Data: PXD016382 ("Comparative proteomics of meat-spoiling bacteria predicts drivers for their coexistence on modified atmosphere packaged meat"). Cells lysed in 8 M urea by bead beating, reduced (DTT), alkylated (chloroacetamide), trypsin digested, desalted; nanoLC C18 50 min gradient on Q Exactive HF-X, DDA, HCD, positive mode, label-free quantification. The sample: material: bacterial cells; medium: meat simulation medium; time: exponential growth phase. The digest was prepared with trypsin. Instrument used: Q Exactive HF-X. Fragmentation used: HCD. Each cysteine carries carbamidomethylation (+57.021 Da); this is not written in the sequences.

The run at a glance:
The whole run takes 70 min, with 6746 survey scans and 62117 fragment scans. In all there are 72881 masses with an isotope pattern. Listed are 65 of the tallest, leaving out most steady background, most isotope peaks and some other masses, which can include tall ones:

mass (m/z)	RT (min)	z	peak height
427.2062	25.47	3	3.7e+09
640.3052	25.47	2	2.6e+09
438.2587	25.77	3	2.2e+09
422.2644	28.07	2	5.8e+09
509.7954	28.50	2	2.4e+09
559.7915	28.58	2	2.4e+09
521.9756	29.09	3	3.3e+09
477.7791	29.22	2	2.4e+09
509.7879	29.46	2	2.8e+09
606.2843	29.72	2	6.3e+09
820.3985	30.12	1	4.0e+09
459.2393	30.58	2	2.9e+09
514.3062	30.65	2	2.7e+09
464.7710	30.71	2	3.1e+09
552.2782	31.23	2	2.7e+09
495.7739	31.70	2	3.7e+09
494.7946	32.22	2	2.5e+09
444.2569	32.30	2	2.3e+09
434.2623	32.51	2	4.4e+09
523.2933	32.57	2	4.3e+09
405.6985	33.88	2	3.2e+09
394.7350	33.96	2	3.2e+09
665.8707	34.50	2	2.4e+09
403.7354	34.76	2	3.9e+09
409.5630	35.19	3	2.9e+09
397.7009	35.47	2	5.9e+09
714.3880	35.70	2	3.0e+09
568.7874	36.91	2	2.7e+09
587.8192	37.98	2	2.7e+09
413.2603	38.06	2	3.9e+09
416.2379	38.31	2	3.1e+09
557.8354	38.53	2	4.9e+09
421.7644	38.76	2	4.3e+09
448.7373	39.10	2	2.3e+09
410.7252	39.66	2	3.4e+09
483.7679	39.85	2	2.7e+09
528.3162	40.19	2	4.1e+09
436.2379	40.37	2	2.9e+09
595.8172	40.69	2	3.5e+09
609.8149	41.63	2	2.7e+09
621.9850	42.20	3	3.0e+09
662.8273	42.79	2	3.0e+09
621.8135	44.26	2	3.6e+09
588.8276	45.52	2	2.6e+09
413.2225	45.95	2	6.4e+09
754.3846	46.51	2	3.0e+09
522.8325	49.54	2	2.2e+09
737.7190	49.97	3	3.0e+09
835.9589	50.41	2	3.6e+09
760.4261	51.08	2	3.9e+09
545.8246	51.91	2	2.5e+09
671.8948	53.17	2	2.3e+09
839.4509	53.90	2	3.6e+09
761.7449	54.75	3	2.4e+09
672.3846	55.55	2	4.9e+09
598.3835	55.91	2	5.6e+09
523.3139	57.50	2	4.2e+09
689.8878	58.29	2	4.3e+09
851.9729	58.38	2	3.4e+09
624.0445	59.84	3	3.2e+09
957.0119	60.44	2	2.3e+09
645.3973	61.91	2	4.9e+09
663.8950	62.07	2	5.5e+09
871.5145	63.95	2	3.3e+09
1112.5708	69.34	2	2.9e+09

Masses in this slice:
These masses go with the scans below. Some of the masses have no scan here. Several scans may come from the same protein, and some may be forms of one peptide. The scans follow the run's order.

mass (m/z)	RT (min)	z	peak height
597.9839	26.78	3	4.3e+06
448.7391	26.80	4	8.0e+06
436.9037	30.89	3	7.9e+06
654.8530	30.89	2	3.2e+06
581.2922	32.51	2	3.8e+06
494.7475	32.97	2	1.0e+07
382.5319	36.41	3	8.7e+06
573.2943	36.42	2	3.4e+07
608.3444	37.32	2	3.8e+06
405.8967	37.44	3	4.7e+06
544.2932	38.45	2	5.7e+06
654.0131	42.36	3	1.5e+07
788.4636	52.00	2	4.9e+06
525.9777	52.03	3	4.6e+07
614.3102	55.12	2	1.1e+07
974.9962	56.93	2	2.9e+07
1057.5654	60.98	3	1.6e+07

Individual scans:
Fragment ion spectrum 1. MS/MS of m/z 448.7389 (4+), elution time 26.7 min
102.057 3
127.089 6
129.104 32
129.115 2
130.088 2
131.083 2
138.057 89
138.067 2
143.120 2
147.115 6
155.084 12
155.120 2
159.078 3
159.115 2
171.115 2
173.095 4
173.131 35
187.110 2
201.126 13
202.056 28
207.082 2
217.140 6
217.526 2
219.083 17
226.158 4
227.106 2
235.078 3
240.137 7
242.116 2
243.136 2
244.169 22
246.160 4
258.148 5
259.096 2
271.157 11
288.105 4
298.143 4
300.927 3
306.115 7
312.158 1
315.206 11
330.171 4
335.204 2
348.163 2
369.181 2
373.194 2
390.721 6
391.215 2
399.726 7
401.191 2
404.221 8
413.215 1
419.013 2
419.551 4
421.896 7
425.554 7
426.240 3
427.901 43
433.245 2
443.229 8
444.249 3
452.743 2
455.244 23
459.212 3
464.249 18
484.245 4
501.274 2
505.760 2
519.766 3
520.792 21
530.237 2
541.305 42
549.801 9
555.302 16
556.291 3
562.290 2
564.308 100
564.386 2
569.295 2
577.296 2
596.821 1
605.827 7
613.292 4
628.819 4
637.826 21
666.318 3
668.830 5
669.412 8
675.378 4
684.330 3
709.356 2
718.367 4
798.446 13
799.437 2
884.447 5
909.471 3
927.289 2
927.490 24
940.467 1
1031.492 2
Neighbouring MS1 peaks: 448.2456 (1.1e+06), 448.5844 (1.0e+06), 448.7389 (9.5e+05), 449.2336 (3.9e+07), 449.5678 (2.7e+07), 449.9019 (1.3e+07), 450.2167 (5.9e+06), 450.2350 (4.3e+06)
Candidate peptides:
1. VSAVVGTHTHVQTNDAR (confidence 90%)
Peaks accounted for: 129.115 -> imm(R); 159.115 -> a2; 187.110 -> b2; 240.137 -> b3-H2O; 246.160 -> y2; 258.148 -> b3; 668.830 -> y12++; 709.356 -> y13-H2O++; 718.367 -> y13++; 940.467 -> y8
Probably mixed in: AM[+15.9949]SIEEKPEAPK (3+, m/z 449.23): 147.115 -> y1; 219.083 -> b2; 244.169 -> y2; 306.115 -> b3; 315.206 -> y3; 444.249 -> y4; 541.305 -> y5; 798.446 -> y7; 927.490 -> y8; 1031.492 -> b9

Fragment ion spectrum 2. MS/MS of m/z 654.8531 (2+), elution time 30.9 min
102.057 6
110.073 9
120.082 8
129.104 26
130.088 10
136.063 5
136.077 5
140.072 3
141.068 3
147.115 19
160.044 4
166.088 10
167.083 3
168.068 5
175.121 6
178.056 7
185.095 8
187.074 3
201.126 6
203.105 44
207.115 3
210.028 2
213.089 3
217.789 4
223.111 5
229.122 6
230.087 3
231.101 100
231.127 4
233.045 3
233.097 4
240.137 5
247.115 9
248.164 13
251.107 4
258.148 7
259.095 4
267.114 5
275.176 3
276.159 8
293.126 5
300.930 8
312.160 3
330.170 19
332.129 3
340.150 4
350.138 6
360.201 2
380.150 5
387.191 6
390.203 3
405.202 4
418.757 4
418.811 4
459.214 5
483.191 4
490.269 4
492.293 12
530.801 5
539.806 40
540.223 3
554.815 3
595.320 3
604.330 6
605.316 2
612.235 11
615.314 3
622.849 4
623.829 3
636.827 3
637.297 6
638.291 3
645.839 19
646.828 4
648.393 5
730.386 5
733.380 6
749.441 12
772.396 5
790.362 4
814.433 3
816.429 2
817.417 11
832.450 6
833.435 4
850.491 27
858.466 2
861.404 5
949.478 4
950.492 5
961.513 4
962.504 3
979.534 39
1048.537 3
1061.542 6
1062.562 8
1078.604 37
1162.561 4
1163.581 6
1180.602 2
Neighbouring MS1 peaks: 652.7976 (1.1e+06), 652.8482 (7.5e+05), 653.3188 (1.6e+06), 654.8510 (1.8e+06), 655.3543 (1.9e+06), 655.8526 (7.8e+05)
Candidate peptides:
1. TEVETTRPFTK (confidence 99%)
Peaks accounted for: 102.057 -> imm(E); 120.082 -> imm(F); 129.104 -> y1-H2O; 130.088 -> y1-NH3; 147.115 -> y1; 201.126 -> internal EV-CO; 203.105 -> a2; 213.089 -> b2-H2O; 229.122 -> internal EV; 231.101 -> b2; 248.164 -> y2; 312.160 -> b3-H2O; 330.170 -> b3; 459.214 -> b4; 490.269 -> y8++; 492.293 -> y4; 530.801 -> y9-H2O++; 539.806 -> y9++; 595.320 -> y10-H2O++; 604.330 -> y10++; 648.393 -> y5; 749.441 -> y6; 817.417 -> b7; 850.491 -> y7; 962.504 -> y8-NH3; 979.534 -> y8; 1061.542 -> b9; 1078.604 -> y9

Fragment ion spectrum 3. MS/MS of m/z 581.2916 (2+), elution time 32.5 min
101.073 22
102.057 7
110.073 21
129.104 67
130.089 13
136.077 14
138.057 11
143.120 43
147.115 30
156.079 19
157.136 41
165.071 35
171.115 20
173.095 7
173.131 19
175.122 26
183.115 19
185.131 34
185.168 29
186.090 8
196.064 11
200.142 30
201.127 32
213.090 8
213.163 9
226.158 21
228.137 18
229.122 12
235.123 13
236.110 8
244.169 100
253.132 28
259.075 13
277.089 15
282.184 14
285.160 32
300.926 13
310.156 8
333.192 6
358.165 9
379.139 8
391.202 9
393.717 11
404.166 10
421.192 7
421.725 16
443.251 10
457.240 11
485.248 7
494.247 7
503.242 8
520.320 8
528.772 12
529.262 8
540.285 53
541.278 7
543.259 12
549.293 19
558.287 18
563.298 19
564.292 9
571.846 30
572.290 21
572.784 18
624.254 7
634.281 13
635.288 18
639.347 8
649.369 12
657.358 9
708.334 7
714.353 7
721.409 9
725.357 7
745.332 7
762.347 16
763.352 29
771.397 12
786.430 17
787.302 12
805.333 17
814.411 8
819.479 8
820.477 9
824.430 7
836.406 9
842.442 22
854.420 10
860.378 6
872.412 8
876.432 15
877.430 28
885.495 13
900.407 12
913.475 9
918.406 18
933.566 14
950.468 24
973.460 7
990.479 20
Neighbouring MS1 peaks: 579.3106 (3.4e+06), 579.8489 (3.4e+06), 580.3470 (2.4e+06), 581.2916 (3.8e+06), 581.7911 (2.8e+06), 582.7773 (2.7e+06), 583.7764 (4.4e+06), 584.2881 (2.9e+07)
Candidate peptides:
1. EM[+15.9949]VHEYLPK (confidence 99%)
Peaks accounted for: 102.057 -> a1; 110.073 -> imm(H); 129.104 -> y1-H2O; 130.089 -> y1-NH3; 136.077 -> imm(Y); 147.115 -> y1; 213.090 -> b2-CH4SO; 226.158 -> y2-H2O; 244.169 -> y2; 259.075 -> b2-H2O; 277.089 -> b2; 393.717 -> y6++; 443.251 -> y7++; 520.320 -> y4; 549.293 -> prec-CH4SO++; 572.290 -> prec-H2O++; 572.784 -> prec-NH3++; 624.254 -> b5-H2O; 649.369 -> y5; 786.430 -> y6; 805.333 -> b6; 854.420 -> b7-CH4SO; 885.495 -> y7; 900.407 -> b7-H2O

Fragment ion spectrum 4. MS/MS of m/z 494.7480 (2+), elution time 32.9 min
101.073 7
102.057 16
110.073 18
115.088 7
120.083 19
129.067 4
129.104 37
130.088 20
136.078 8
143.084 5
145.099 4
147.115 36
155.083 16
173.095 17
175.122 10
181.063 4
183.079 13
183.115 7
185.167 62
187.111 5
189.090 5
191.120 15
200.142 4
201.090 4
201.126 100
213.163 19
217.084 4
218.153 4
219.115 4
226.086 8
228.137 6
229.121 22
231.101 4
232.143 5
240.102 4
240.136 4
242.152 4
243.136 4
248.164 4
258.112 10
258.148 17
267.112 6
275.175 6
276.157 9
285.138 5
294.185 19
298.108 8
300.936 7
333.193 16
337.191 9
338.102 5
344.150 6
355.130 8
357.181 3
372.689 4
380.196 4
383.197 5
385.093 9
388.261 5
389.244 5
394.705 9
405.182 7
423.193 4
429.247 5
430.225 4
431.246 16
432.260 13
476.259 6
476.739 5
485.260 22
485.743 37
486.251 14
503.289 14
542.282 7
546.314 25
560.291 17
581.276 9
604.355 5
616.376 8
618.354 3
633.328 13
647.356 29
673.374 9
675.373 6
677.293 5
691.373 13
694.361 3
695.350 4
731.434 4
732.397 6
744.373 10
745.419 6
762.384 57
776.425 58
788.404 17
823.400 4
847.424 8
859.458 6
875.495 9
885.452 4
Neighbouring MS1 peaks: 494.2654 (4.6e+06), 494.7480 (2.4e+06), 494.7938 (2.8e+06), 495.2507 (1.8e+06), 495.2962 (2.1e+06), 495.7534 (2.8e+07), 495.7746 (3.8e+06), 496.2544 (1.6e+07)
Candidate peptides:
1. EADLEHFK (confidence 99%)
Peaks accounted for: 102.057 -> a1; 110.073 -> imm(H); 120.083 -> imm(F); 129.104 -> y1-H2O; 130.088 -> y1-NH3; 147.115 -> y1; 173.095 -> a2; 183.079 -> b2-H2O; 201.090 -> b2; 294.185 -> y2; 298.108 -> b3-H2O; 337.191 -> y5++; 380.196 -> internal LEH; 394.705 -> y6++; 430.225 -> y7++; 431.246 -> y3; 485.743 -> prec-H2O++; 542.282 -> y4-H2O; 560.291 -> y4; 673.374 -> y5; 677.293 -> b6-H2O; 788.404 -> y6
Probably mixed in: QNELNIEK (2+, m/z 494.27): 276.157 -> y2; 389.244 -> y3; 503.289 -> y4; 616.376 -> y5; 745.419 -> y6; 859.458 -> y7

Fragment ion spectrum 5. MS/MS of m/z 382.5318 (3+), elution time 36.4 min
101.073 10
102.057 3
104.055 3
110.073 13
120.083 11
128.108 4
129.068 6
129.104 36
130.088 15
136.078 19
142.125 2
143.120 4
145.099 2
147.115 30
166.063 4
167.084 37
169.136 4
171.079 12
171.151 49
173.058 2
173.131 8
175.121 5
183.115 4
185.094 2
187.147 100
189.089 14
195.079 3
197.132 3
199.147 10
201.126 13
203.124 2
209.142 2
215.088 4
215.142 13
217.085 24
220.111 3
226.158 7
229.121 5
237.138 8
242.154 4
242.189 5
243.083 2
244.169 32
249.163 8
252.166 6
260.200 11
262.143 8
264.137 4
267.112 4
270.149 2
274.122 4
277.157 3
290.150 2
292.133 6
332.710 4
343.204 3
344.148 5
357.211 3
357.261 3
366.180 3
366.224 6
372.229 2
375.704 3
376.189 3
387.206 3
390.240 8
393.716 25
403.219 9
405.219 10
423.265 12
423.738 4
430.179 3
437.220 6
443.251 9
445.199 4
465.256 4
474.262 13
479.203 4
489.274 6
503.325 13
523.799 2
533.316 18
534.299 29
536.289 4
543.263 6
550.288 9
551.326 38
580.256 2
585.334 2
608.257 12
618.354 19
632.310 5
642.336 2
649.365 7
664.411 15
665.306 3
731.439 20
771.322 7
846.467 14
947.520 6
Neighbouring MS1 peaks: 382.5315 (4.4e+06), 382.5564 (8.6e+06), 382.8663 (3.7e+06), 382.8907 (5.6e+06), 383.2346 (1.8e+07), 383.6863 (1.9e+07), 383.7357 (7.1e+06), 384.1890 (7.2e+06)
Against scan 3, this peptide measures about 16.00 Da lighter. Shared peaks include scan 3's y1, y2, y5, y6++ and y7++.
Candidate peptides:
1. EMVHEYLPK (confidence 99%)
Peaks accounted for: 102.057 -> a1; 104.055 -> imm(M); 110.073 -> imm(H); 129.104 -> y1-H2O; 130.088 -> y1-NH3; 136.078 -> imm(Y); 147.115 -> y1; 226.158 -> y2-H2O; 243.083 -> b2-H2O; 244.169 -> y2; 393.716 -> y6++; 443.251 -> y7++; 608.257 -> b5-H2O; 649.365 -> y5; 771.322 -> b6-H2O
Probably mixed in: VVTDLDLKDK (3+, m/z 382.56): 199.147 -> b2; 262.143 -> y2; 390.240 -> y3; 503.325 -> y4; 618.354 -> y5; 731.439 -> y6; 846.467 -> y7; 947.520 -> y8

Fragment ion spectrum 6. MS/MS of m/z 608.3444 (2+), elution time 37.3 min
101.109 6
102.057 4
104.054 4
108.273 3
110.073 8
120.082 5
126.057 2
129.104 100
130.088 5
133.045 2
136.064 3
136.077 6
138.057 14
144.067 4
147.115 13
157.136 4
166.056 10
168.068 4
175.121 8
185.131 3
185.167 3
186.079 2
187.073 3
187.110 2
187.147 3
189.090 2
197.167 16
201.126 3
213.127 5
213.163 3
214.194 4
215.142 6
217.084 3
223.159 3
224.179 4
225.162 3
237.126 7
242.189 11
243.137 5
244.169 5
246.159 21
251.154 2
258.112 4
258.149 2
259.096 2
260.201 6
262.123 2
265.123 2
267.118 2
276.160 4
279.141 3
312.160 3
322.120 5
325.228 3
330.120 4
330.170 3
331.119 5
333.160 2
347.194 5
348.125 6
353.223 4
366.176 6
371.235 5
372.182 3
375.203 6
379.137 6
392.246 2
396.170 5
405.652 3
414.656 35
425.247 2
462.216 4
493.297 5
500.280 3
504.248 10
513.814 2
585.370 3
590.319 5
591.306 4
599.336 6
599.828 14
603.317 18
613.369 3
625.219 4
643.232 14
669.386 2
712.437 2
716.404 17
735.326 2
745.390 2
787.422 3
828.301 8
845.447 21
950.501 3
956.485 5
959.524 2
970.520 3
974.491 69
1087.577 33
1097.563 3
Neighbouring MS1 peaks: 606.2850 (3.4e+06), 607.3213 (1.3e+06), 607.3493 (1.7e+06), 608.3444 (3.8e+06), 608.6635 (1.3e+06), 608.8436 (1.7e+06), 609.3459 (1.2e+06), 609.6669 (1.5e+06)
Candidate peptides:
1. KIEELVEEAR (confidence 99%)
Peaks accounted for: 101.109 -> a1; 102.057 -> imm(E); 175.121 -> y1; 214.194 -> a2; 224.179 -> b2-H2O; 225.162 -> b2-NH3; 242.189 -> b2; 246.159 -> y2; 353.223 -> b3-H2O; 371.235 -> b3; 372.182 -> internal IEE; 375.203 -> y3; 500.280 -> b4; 504.248 -> y4; 585.370 -> a5; 599.336 -> prec-H2O++; 599.828 -> prec-NH3++; 603.317 -> y5; 613.369 -> b5; 712.437 -> b6; 716.404 -> y6; 845.447 -> y7; 956.485 -> y8-H2O; 970.520 -> b8; 974.491 -> y8; 1087.577 -> y9

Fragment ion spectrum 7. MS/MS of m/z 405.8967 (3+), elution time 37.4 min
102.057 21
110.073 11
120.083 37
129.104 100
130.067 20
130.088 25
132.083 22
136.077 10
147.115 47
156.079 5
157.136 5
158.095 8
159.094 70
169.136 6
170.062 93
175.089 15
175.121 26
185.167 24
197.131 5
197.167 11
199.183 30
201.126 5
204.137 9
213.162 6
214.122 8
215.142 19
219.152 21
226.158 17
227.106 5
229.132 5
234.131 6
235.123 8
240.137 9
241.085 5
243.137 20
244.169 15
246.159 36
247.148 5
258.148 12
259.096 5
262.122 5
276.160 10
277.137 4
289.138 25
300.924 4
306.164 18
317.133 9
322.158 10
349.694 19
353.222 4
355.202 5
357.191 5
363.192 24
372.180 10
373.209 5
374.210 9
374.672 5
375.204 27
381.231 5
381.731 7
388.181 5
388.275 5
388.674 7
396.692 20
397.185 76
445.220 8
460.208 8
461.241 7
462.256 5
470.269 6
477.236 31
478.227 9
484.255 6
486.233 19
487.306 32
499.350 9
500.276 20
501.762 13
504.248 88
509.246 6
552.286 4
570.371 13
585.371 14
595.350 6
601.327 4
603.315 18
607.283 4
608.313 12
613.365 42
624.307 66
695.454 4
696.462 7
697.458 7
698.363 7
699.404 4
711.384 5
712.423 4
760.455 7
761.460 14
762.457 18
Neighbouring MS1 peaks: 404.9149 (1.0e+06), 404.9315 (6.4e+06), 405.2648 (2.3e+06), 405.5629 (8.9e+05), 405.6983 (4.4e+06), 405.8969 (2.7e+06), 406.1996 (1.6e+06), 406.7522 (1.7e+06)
Same neutral mass as scan 6, in a different charge state and at about the same time. Shared peaks include scan 6's b4, b5, b6, y1, y2, y3, y4 and y5.
Candidate peptides:
1. KIEELVEEAR (confidence 99%)
Peaks accounted for: 102.057 -> imm(E); 158.095 -> y1-NH3; 175.121 -> y1; 229.132 -> y2-NH3; 246.159 -> y2; 349.694 -> y6-H2O++; 353.222 -> b3-H2O; 357.191 -> y3-H2O; 372.180 -> internal IEE; 375.204 -> y3; 486.233 -> y4-H2O; 500.276 -> b4; 504.248 -> y4; 585.371 -> a5; 595.350 -> b5-H2O; 603.315 -> y5; 613.365 -> b5; 712.423 -> b6

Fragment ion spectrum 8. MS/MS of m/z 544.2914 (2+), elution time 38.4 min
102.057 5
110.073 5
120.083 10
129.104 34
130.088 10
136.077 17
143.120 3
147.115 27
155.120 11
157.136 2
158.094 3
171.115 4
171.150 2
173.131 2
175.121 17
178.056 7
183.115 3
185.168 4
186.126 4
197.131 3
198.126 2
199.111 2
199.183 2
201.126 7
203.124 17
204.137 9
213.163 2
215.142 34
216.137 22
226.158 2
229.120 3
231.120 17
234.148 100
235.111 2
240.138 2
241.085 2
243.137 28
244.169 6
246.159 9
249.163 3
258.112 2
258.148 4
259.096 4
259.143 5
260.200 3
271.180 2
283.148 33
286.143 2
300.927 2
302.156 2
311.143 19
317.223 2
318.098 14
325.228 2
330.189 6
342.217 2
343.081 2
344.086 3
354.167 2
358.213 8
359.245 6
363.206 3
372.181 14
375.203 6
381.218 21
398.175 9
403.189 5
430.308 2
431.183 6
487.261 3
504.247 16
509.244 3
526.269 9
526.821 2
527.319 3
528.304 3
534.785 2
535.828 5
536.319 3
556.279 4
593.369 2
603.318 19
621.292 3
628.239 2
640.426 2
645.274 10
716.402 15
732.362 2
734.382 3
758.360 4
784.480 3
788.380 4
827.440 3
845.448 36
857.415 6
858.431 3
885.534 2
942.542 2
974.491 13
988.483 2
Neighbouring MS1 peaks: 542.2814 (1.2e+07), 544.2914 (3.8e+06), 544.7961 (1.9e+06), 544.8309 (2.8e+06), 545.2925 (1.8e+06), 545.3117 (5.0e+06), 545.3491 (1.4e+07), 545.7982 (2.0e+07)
Relative to scan 7, the neutral mass is about 128.10 Da lighter. Shared peaks include scan 7's y1, y2, y3, y4 and y5. Shifted by that mass: scan 7's b4 to 372.181 (b3 here).
Candidate peptides:
1. IEELVEEAR (confidence 99%)
Peaks accounted for: 102.057 -> imm(E); 158.094 -> y1-NH3; 175.121 -> y1; 215.142 -> a2; 243.137 -> b2; 246.159 -> y2; 354.167 -> b3-H2O; 372.181 -> b3; 375.203 -> y3; 504.247 -> y4; 603.318 -> y5; 716.402 -> y6; 827.440 -> y7-H2O; 845.448 -> y7; 974.491 -> y8

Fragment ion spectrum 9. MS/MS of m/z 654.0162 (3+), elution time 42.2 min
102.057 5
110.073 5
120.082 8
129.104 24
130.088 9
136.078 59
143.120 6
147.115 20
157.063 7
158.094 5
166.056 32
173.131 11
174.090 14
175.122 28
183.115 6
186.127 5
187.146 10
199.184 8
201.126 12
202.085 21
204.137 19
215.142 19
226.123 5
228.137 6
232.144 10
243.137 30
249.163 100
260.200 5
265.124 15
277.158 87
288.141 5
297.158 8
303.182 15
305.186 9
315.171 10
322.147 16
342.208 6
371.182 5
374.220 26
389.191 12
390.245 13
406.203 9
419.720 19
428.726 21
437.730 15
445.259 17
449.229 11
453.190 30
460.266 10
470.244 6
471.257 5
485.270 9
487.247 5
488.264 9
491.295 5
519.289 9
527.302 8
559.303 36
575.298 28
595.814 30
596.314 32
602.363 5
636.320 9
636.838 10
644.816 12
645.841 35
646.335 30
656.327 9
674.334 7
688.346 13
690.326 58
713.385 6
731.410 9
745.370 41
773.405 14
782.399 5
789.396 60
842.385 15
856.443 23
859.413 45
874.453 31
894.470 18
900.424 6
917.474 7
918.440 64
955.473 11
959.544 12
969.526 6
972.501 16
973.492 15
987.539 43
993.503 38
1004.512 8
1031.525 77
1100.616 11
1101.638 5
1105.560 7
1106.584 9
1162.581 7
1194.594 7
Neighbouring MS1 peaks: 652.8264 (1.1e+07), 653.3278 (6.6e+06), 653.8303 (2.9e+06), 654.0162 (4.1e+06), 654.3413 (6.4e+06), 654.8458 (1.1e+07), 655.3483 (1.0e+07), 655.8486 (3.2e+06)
Candidate peptides:
1. EYRPQVTILNGENAAAGR selected as M+1 (confidence 99%)
Peaks accounted for: 102.057 -> a1; 136.078 -> imm(Y); 158.094 -> y1-NH3; 175.122 -> y1; 232.144 -> y2; 265.124 -> b4-NH3++; 303.182 -> y3; 374.220 -> y4; 428.726 -> b7-H2O++; 437.730 -> b7++; 445.259 -> y5; 485.270 -> b8-H2O++; 559.303 -> y6; 646.335 -> a5; 656.327 -> b5-H2O; 674.334 -> b5; 688.346 -> y7; 745.370 -> y8; 773.405 -> b6; 842.385 -> y9-NH3; 856.443 -> b7-H2O; 859.413 -> y9; 874.453 -> b7; 955.473 -> y10-NH3; 959.544 -> a8; 969.526 -> b8-H2O; 972.501 -> y10; 987.539 -> b8; 1100.616 -> b9

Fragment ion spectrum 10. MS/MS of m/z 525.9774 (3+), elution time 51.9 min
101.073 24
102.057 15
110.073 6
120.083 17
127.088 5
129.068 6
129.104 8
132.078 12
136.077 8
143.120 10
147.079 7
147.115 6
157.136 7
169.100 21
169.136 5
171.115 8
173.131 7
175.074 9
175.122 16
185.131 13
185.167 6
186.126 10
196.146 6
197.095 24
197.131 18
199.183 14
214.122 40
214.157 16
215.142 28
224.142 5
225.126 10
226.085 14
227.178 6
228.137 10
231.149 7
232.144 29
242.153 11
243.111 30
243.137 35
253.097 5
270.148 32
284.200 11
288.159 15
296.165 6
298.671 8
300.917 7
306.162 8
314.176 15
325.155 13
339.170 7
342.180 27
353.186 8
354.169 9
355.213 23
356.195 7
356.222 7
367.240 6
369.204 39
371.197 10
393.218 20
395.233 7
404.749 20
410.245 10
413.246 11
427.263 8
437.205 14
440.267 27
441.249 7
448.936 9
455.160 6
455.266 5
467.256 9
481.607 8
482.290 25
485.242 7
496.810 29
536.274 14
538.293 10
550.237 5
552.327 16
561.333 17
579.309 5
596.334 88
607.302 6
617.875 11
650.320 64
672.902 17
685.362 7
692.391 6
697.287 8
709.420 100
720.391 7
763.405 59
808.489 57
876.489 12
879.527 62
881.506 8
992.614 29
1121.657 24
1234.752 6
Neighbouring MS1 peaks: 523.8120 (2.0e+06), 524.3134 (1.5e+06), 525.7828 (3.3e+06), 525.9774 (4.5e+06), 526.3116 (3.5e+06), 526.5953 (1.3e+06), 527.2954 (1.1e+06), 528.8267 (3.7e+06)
Candidate peptides:
1. VNQLELAVINLHGR (confidence 99%)
Peaks accounted for: 101.073 -> imm(Q); 102.057 -> imm(E); 110.073 -> imm(H); 143.120 -> internal AV-CO; 157.136 -> internal LA-CO; 171.115 -> internal AV; 175.122 -> y1; 185.131 -> internal LA; 186.126 -> a2; 197.095 -> b2-NH3; 214.122 -> b2; 214.157 -> internal QL-CO; 215.142 -> internal LE-CO; 225.126 -> internal LE-H2O; 228.137 -> internal IN; 232.144 -> y2; 242.153 -> internal QL; 243.111 -> internal NQ; 243.137 -> internal LE; 284.200 -> internal LAV; 296.165 -> internal ELA-H2O; 298.671 -> y5++; 314.176 -> internal ELA; 325.155 -> b3-NH3; 342.180 -> b3; 353.186 -> internal QLE-H2O; 355.213 -> y6++; 356.195 -> internal NQL; 356.222 -> internal LEL; 369.204 -> y3; 371.197 -> internal QLE; 404.749 -> y7++; 413.246 -> internal ELAV; 427.263 -> internal LELA; 440.267 -> y8++; 455.266 -> b4; 482.290 -> y4; 485.242 -> internal NQLE; 496.810 -> y9++; 552.327 -> y10-H2O++; 561.333 -> y10++; 579.309 -> y5-NH3; 596.334 -> y5; 617.875 -> y11++; 672.902 -> y12-H2O++; 692.391 -> y6-NH3; 709.420 -> y6; 808.489 -> y7; 879.527 -> y8; 992.614 -> y9; 1121.657 -> y10; 1234.752 -> y11
Probably mixed in: SSIINVMMR (2+, m/z 525.78): 175.074 -> b2; 288.159 -> b3; 306.162 -> y2; 437.205 -> y3; 536.274 -> y4; 650.320 -> y5; 763.405 -> y6; 876.489 -> y7

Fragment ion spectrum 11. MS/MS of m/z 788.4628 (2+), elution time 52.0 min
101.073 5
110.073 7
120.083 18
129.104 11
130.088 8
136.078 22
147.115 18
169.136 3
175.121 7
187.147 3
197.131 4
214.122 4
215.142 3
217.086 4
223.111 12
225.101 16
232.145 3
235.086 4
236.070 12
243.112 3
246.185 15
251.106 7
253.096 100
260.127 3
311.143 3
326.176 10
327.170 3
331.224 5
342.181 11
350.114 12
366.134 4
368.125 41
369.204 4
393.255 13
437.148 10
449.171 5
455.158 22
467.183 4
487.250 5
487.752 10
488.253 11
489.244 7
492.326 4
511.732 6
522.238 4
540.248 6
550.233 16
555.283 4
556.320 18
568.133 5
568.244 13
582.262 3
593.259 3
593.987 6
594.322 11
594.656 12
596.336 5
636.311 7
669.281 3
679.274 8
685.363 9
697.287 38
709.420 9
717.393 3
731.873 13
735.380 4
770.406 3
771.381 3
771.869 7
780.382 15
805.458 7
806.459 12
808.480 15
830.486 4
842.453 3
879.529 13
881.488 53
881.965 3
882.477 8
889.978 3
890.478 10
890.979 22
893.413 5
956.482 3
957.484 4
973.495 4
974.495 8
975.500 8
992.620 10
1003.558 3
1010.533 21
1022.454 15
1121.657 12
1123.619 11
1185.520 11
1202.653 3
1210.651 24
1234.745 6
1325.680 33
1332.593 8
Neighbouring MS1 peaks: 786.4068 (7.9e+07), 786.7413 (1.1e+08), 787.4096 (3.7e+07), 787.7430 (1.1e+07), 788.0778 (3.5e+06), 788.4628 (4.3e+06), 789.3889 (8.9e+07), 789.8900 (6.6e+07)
Same neutral mass as scan 10, at another charge and at about the same time. Recurring here: scan 10's y2, y3, y5, y6, y8, y9, y10 and y11.
Candidate peptides:
1. VNQLELAVINLHGR (confidence 90%)
Peaks accounted for: 101.073 -> imm(Q); 110.073 -> imm(H); 175.121 -> y1; 214.122 -> b2; 232.145 -> y2; 342.181 -> b3; 369.204 -> y3; 596.336 -> y5; 709.420 -> y6; 879.529 -> y8; 992.620 -> y9; 1121.657 -> y10; 1234.745 -> y11
Probably mixed in: DHDSLEPVEYFVK (2+, m/z 789.39): 147.115 -> y1; 246.185 -> y2; 253.096 -> b2; 368.125 -> b3; 393.255 -> y3; 455.158 -> b4; 556.320 -> y4; 568.244 -> b5; 685.363 -> y5; 697.287 -> b6; 881.488 -> y7; 893.413 -> b8; 1010.533 -> y8; 1022.454 -> b9; 1123.619 -> y9; 1185.520 -> b10; 1210.651 -> y10; 1325.680 -> y11; 1332.593 -> b11

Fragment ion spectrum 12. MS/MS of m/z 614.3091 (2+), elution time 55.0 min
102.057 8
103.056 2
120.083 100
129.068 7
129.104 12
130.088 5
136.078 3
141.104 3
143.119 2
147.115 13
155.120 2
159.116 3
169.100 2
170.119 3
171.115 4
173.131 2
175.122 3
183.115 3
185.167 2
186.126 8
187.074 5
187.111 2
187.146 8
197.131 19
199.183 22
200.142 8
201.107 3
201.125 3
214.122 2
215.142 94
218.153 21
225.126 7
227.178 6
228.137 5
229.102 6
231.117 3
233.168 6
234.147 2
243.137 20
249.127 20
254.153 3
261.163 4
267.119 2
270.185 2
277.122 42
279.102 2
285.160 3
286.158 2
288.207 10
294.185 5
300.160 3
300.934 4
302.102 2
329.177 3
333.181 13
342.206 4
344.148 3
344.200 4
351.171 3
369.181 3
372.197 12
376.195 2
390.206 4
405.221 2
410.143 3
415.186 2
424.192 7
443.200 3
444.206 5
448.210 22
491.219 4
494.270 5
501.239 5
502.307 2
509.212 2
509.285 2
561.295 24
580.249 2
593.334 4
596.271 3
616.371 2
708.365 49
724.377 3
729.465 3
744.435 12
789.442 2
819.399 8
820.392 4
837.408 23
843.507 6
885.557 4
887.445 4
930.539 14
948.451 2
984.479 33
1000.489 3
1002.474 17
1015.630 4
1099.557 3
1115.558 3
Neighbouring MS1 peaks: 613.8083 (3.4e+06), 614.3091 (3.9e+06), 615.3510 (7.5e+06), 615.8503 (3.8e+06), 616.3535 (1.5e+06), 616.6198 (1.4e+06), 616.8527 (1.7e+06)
Candidate peptides:
1. EIFEFIDDAK selected as M+1 (confidence 99%)
Peaks accounted for: 102.057 -> a1; 120.083 -> imm(F); 129.104 -> y1-H2O; 130.088 -> y1-NH3; 147.115 -> y1; 187.074 -> internal DA; 200.142 -> y2-H2O; 201.125 -> y2-NH3; 215.142 -> a2; 218.153 -> y2; 225.126 -> b2-H2O; 233.168 -> internal IF-CO; 243.137 -> b2; 249.127 -> internal FE-CO; 261.163 -> internal IF; 277.122 -> internal FE; 302.102 -> internal DDA; 333.181 -> y3; 344.148 -> internal IDD; 372.197 -> b3-H2O; 390.206 -> b3; 415.186 -> internal IDDA; 424.192 -> internal FEF; 448.210 -> y4; 491.219 -> internal FIDD; 501.239 -> b4-H2O; 561.295 -> y5; 708.365 -> y6; 819.399 -> y7-H2O; 837.408 -> y7; 984.479 -> y8

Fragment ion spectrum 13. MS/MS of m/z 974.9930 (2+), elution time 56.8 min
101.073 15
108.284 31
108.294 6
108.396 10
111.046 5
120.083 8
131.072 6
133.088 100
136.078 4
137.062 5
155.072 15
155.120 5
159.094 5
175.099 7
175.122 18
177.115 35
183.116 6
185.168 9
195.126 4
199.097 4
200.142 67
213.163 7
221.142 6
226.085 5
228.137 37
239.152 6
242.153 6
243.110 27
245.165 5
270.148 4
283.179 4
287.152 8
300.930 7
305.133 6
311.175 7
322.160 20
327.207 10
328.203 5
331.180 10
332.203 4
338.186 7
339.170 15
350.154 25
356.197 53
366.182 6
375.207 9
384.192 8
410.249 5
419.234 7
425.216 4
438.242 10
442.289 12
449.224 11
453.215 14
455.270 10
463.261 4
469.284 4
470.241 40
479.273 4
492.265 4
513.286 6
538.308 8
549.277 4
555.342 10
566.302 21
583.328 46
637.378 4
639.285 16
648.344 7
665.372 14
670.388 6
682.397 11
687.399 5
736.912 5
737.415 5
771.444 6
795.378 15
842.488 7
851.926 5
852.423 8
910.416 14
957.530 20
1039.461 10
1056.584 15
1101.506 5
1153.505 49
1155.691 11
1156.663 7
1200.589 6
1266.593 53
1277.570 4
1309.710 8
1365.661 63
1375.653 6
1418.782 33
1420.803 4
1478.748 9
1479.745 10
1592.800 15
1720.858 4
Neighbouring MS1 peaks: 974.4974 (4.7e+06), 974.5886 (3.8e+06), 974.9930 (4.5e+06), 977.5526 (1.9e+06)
Candidate peptides:
1. NIQNIVINEDRPFGGDF selected as M+1 (confidence 99%)
Peaks accounted for: 101.073 -> imm(Q); 120.083 -> imm(F); 185.168 -> internal IV-CO; 200.142 -> a2; 213.163 -> internal IV; 228.137 -> b2; 242.153 -> internal IQ; 243.110 -> internal QN; 327.207 -> internal NIV; 328.203 -> a3; 338.186 -> b3-H2O; 339.170 -> b3-NH3; 356.197 -> b3; 453.215 -> b4-NH3; 455.270 -> internal QNIV; 469.284 -> internal IQNI; 470.241 -> b4; 566.302 -> b5-NH3; 583.328 -> b5; 639.285 -> y6; 665.372 -> b6-NH3; 682.397 -> b6; 851.926 -> y15-H2O++; 852.423 -> y15-NH3++; 910.416 -> y8; 1039.461 -> y9; 1153.505 -> y10; 1266.593 -> y11; 1309.710 -> b11; 1365.661 -> y12; 1478.748 -> y13; 1479.745 -> y13 13C; 1592.800 -> y14; 1720.858 -> y15

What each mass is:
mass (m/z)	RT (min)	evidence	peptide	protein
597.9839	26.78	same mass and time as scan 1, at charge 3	VSAVVGTHTHVQTNDAR	TIGR00282 family metallophosphoesterase (A0AAW8RAV4)
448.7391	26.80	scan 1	VSAVVGTHTHVQTNDAR	TIGR00282 family metallophosphoesterase (A0AAW8RAV4)
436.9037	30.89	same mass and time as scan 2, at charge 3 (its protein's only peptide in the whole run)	TEVETTRPFTK	Peptidoglycan hydrolase (A0AAW8RA21) (rests on one peptide)
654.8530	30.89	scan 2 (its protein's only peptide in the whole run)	TEVETTRPFTK	Peptidoglycan hydrolase (A0AAW8RA21) (rests on one peptide)
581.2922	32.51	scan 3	EM[+15.9949]VHEYLPK	TIGR00282 family metallophosphoesterase (A0AAW8RAV4)
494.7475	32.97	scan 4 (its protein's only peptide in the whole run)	EADLEHFK	YfcC family protein (A0AAW8R9T3) (rests on one peptide)
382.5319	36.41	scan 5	EMVHEYLPK	TIGR00282 family metallophosphoesterase (A0AAW8RAV4)
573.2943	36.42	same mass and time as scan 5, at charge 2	EMVHEYLPK	TIGR00282 family metallophosphoesterase (A0AAW8RAV4)
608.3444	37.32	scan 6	KIEELVEEAR	TIGR00282 family metallophosphoesterase (A0AAW8RAV4)
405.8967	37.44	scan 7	KIEELVEEAR	TIGR00282 family metallophosphoesterase (A0AAW8RAV4)
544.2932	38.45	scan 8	IEELVEEAR	TIGR00282 family metallophosphoesterase (A0AAW8RAV4)
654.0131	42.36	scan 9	EYRPQVTILNGENAAAGR selected as M+1	TIGR00282 family metallophosphoesterase (A0AAW8RAV4)
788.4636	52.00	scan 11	VNQLELAVINLHGR	TIGR00282 family metallophosphoesterase (A0AAW8RAV4)
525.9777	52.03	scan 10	VNQLELAVINLHGR	TIGR00282 family metallophosphoesterase (A0AAW8RAV4)
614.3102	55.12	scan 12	EIFEFIDDAK selected as M+1	TIGR00282 family metallophosphoesterase (A0AAW8RAV4)
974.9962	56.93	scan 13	NIQNIVINEDRPFGGDF selected as M+1	TIGR00282 family metallophosphoesterase (A0AAW8RAV4)
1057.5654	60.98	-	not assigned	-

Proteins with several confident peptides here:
- Scans 1, 3, 5, 6, 7, 8, 9, 10, 11, 12 and 13: 8 peptides of TIGR00282 family metallophosphoesterase (MX635_06760, A0AAW8RAV4). These scans cover residues 16-24, 28-45, 74-83, 106-119, 131-140, 169-185 and 252-268 of its 268 residues.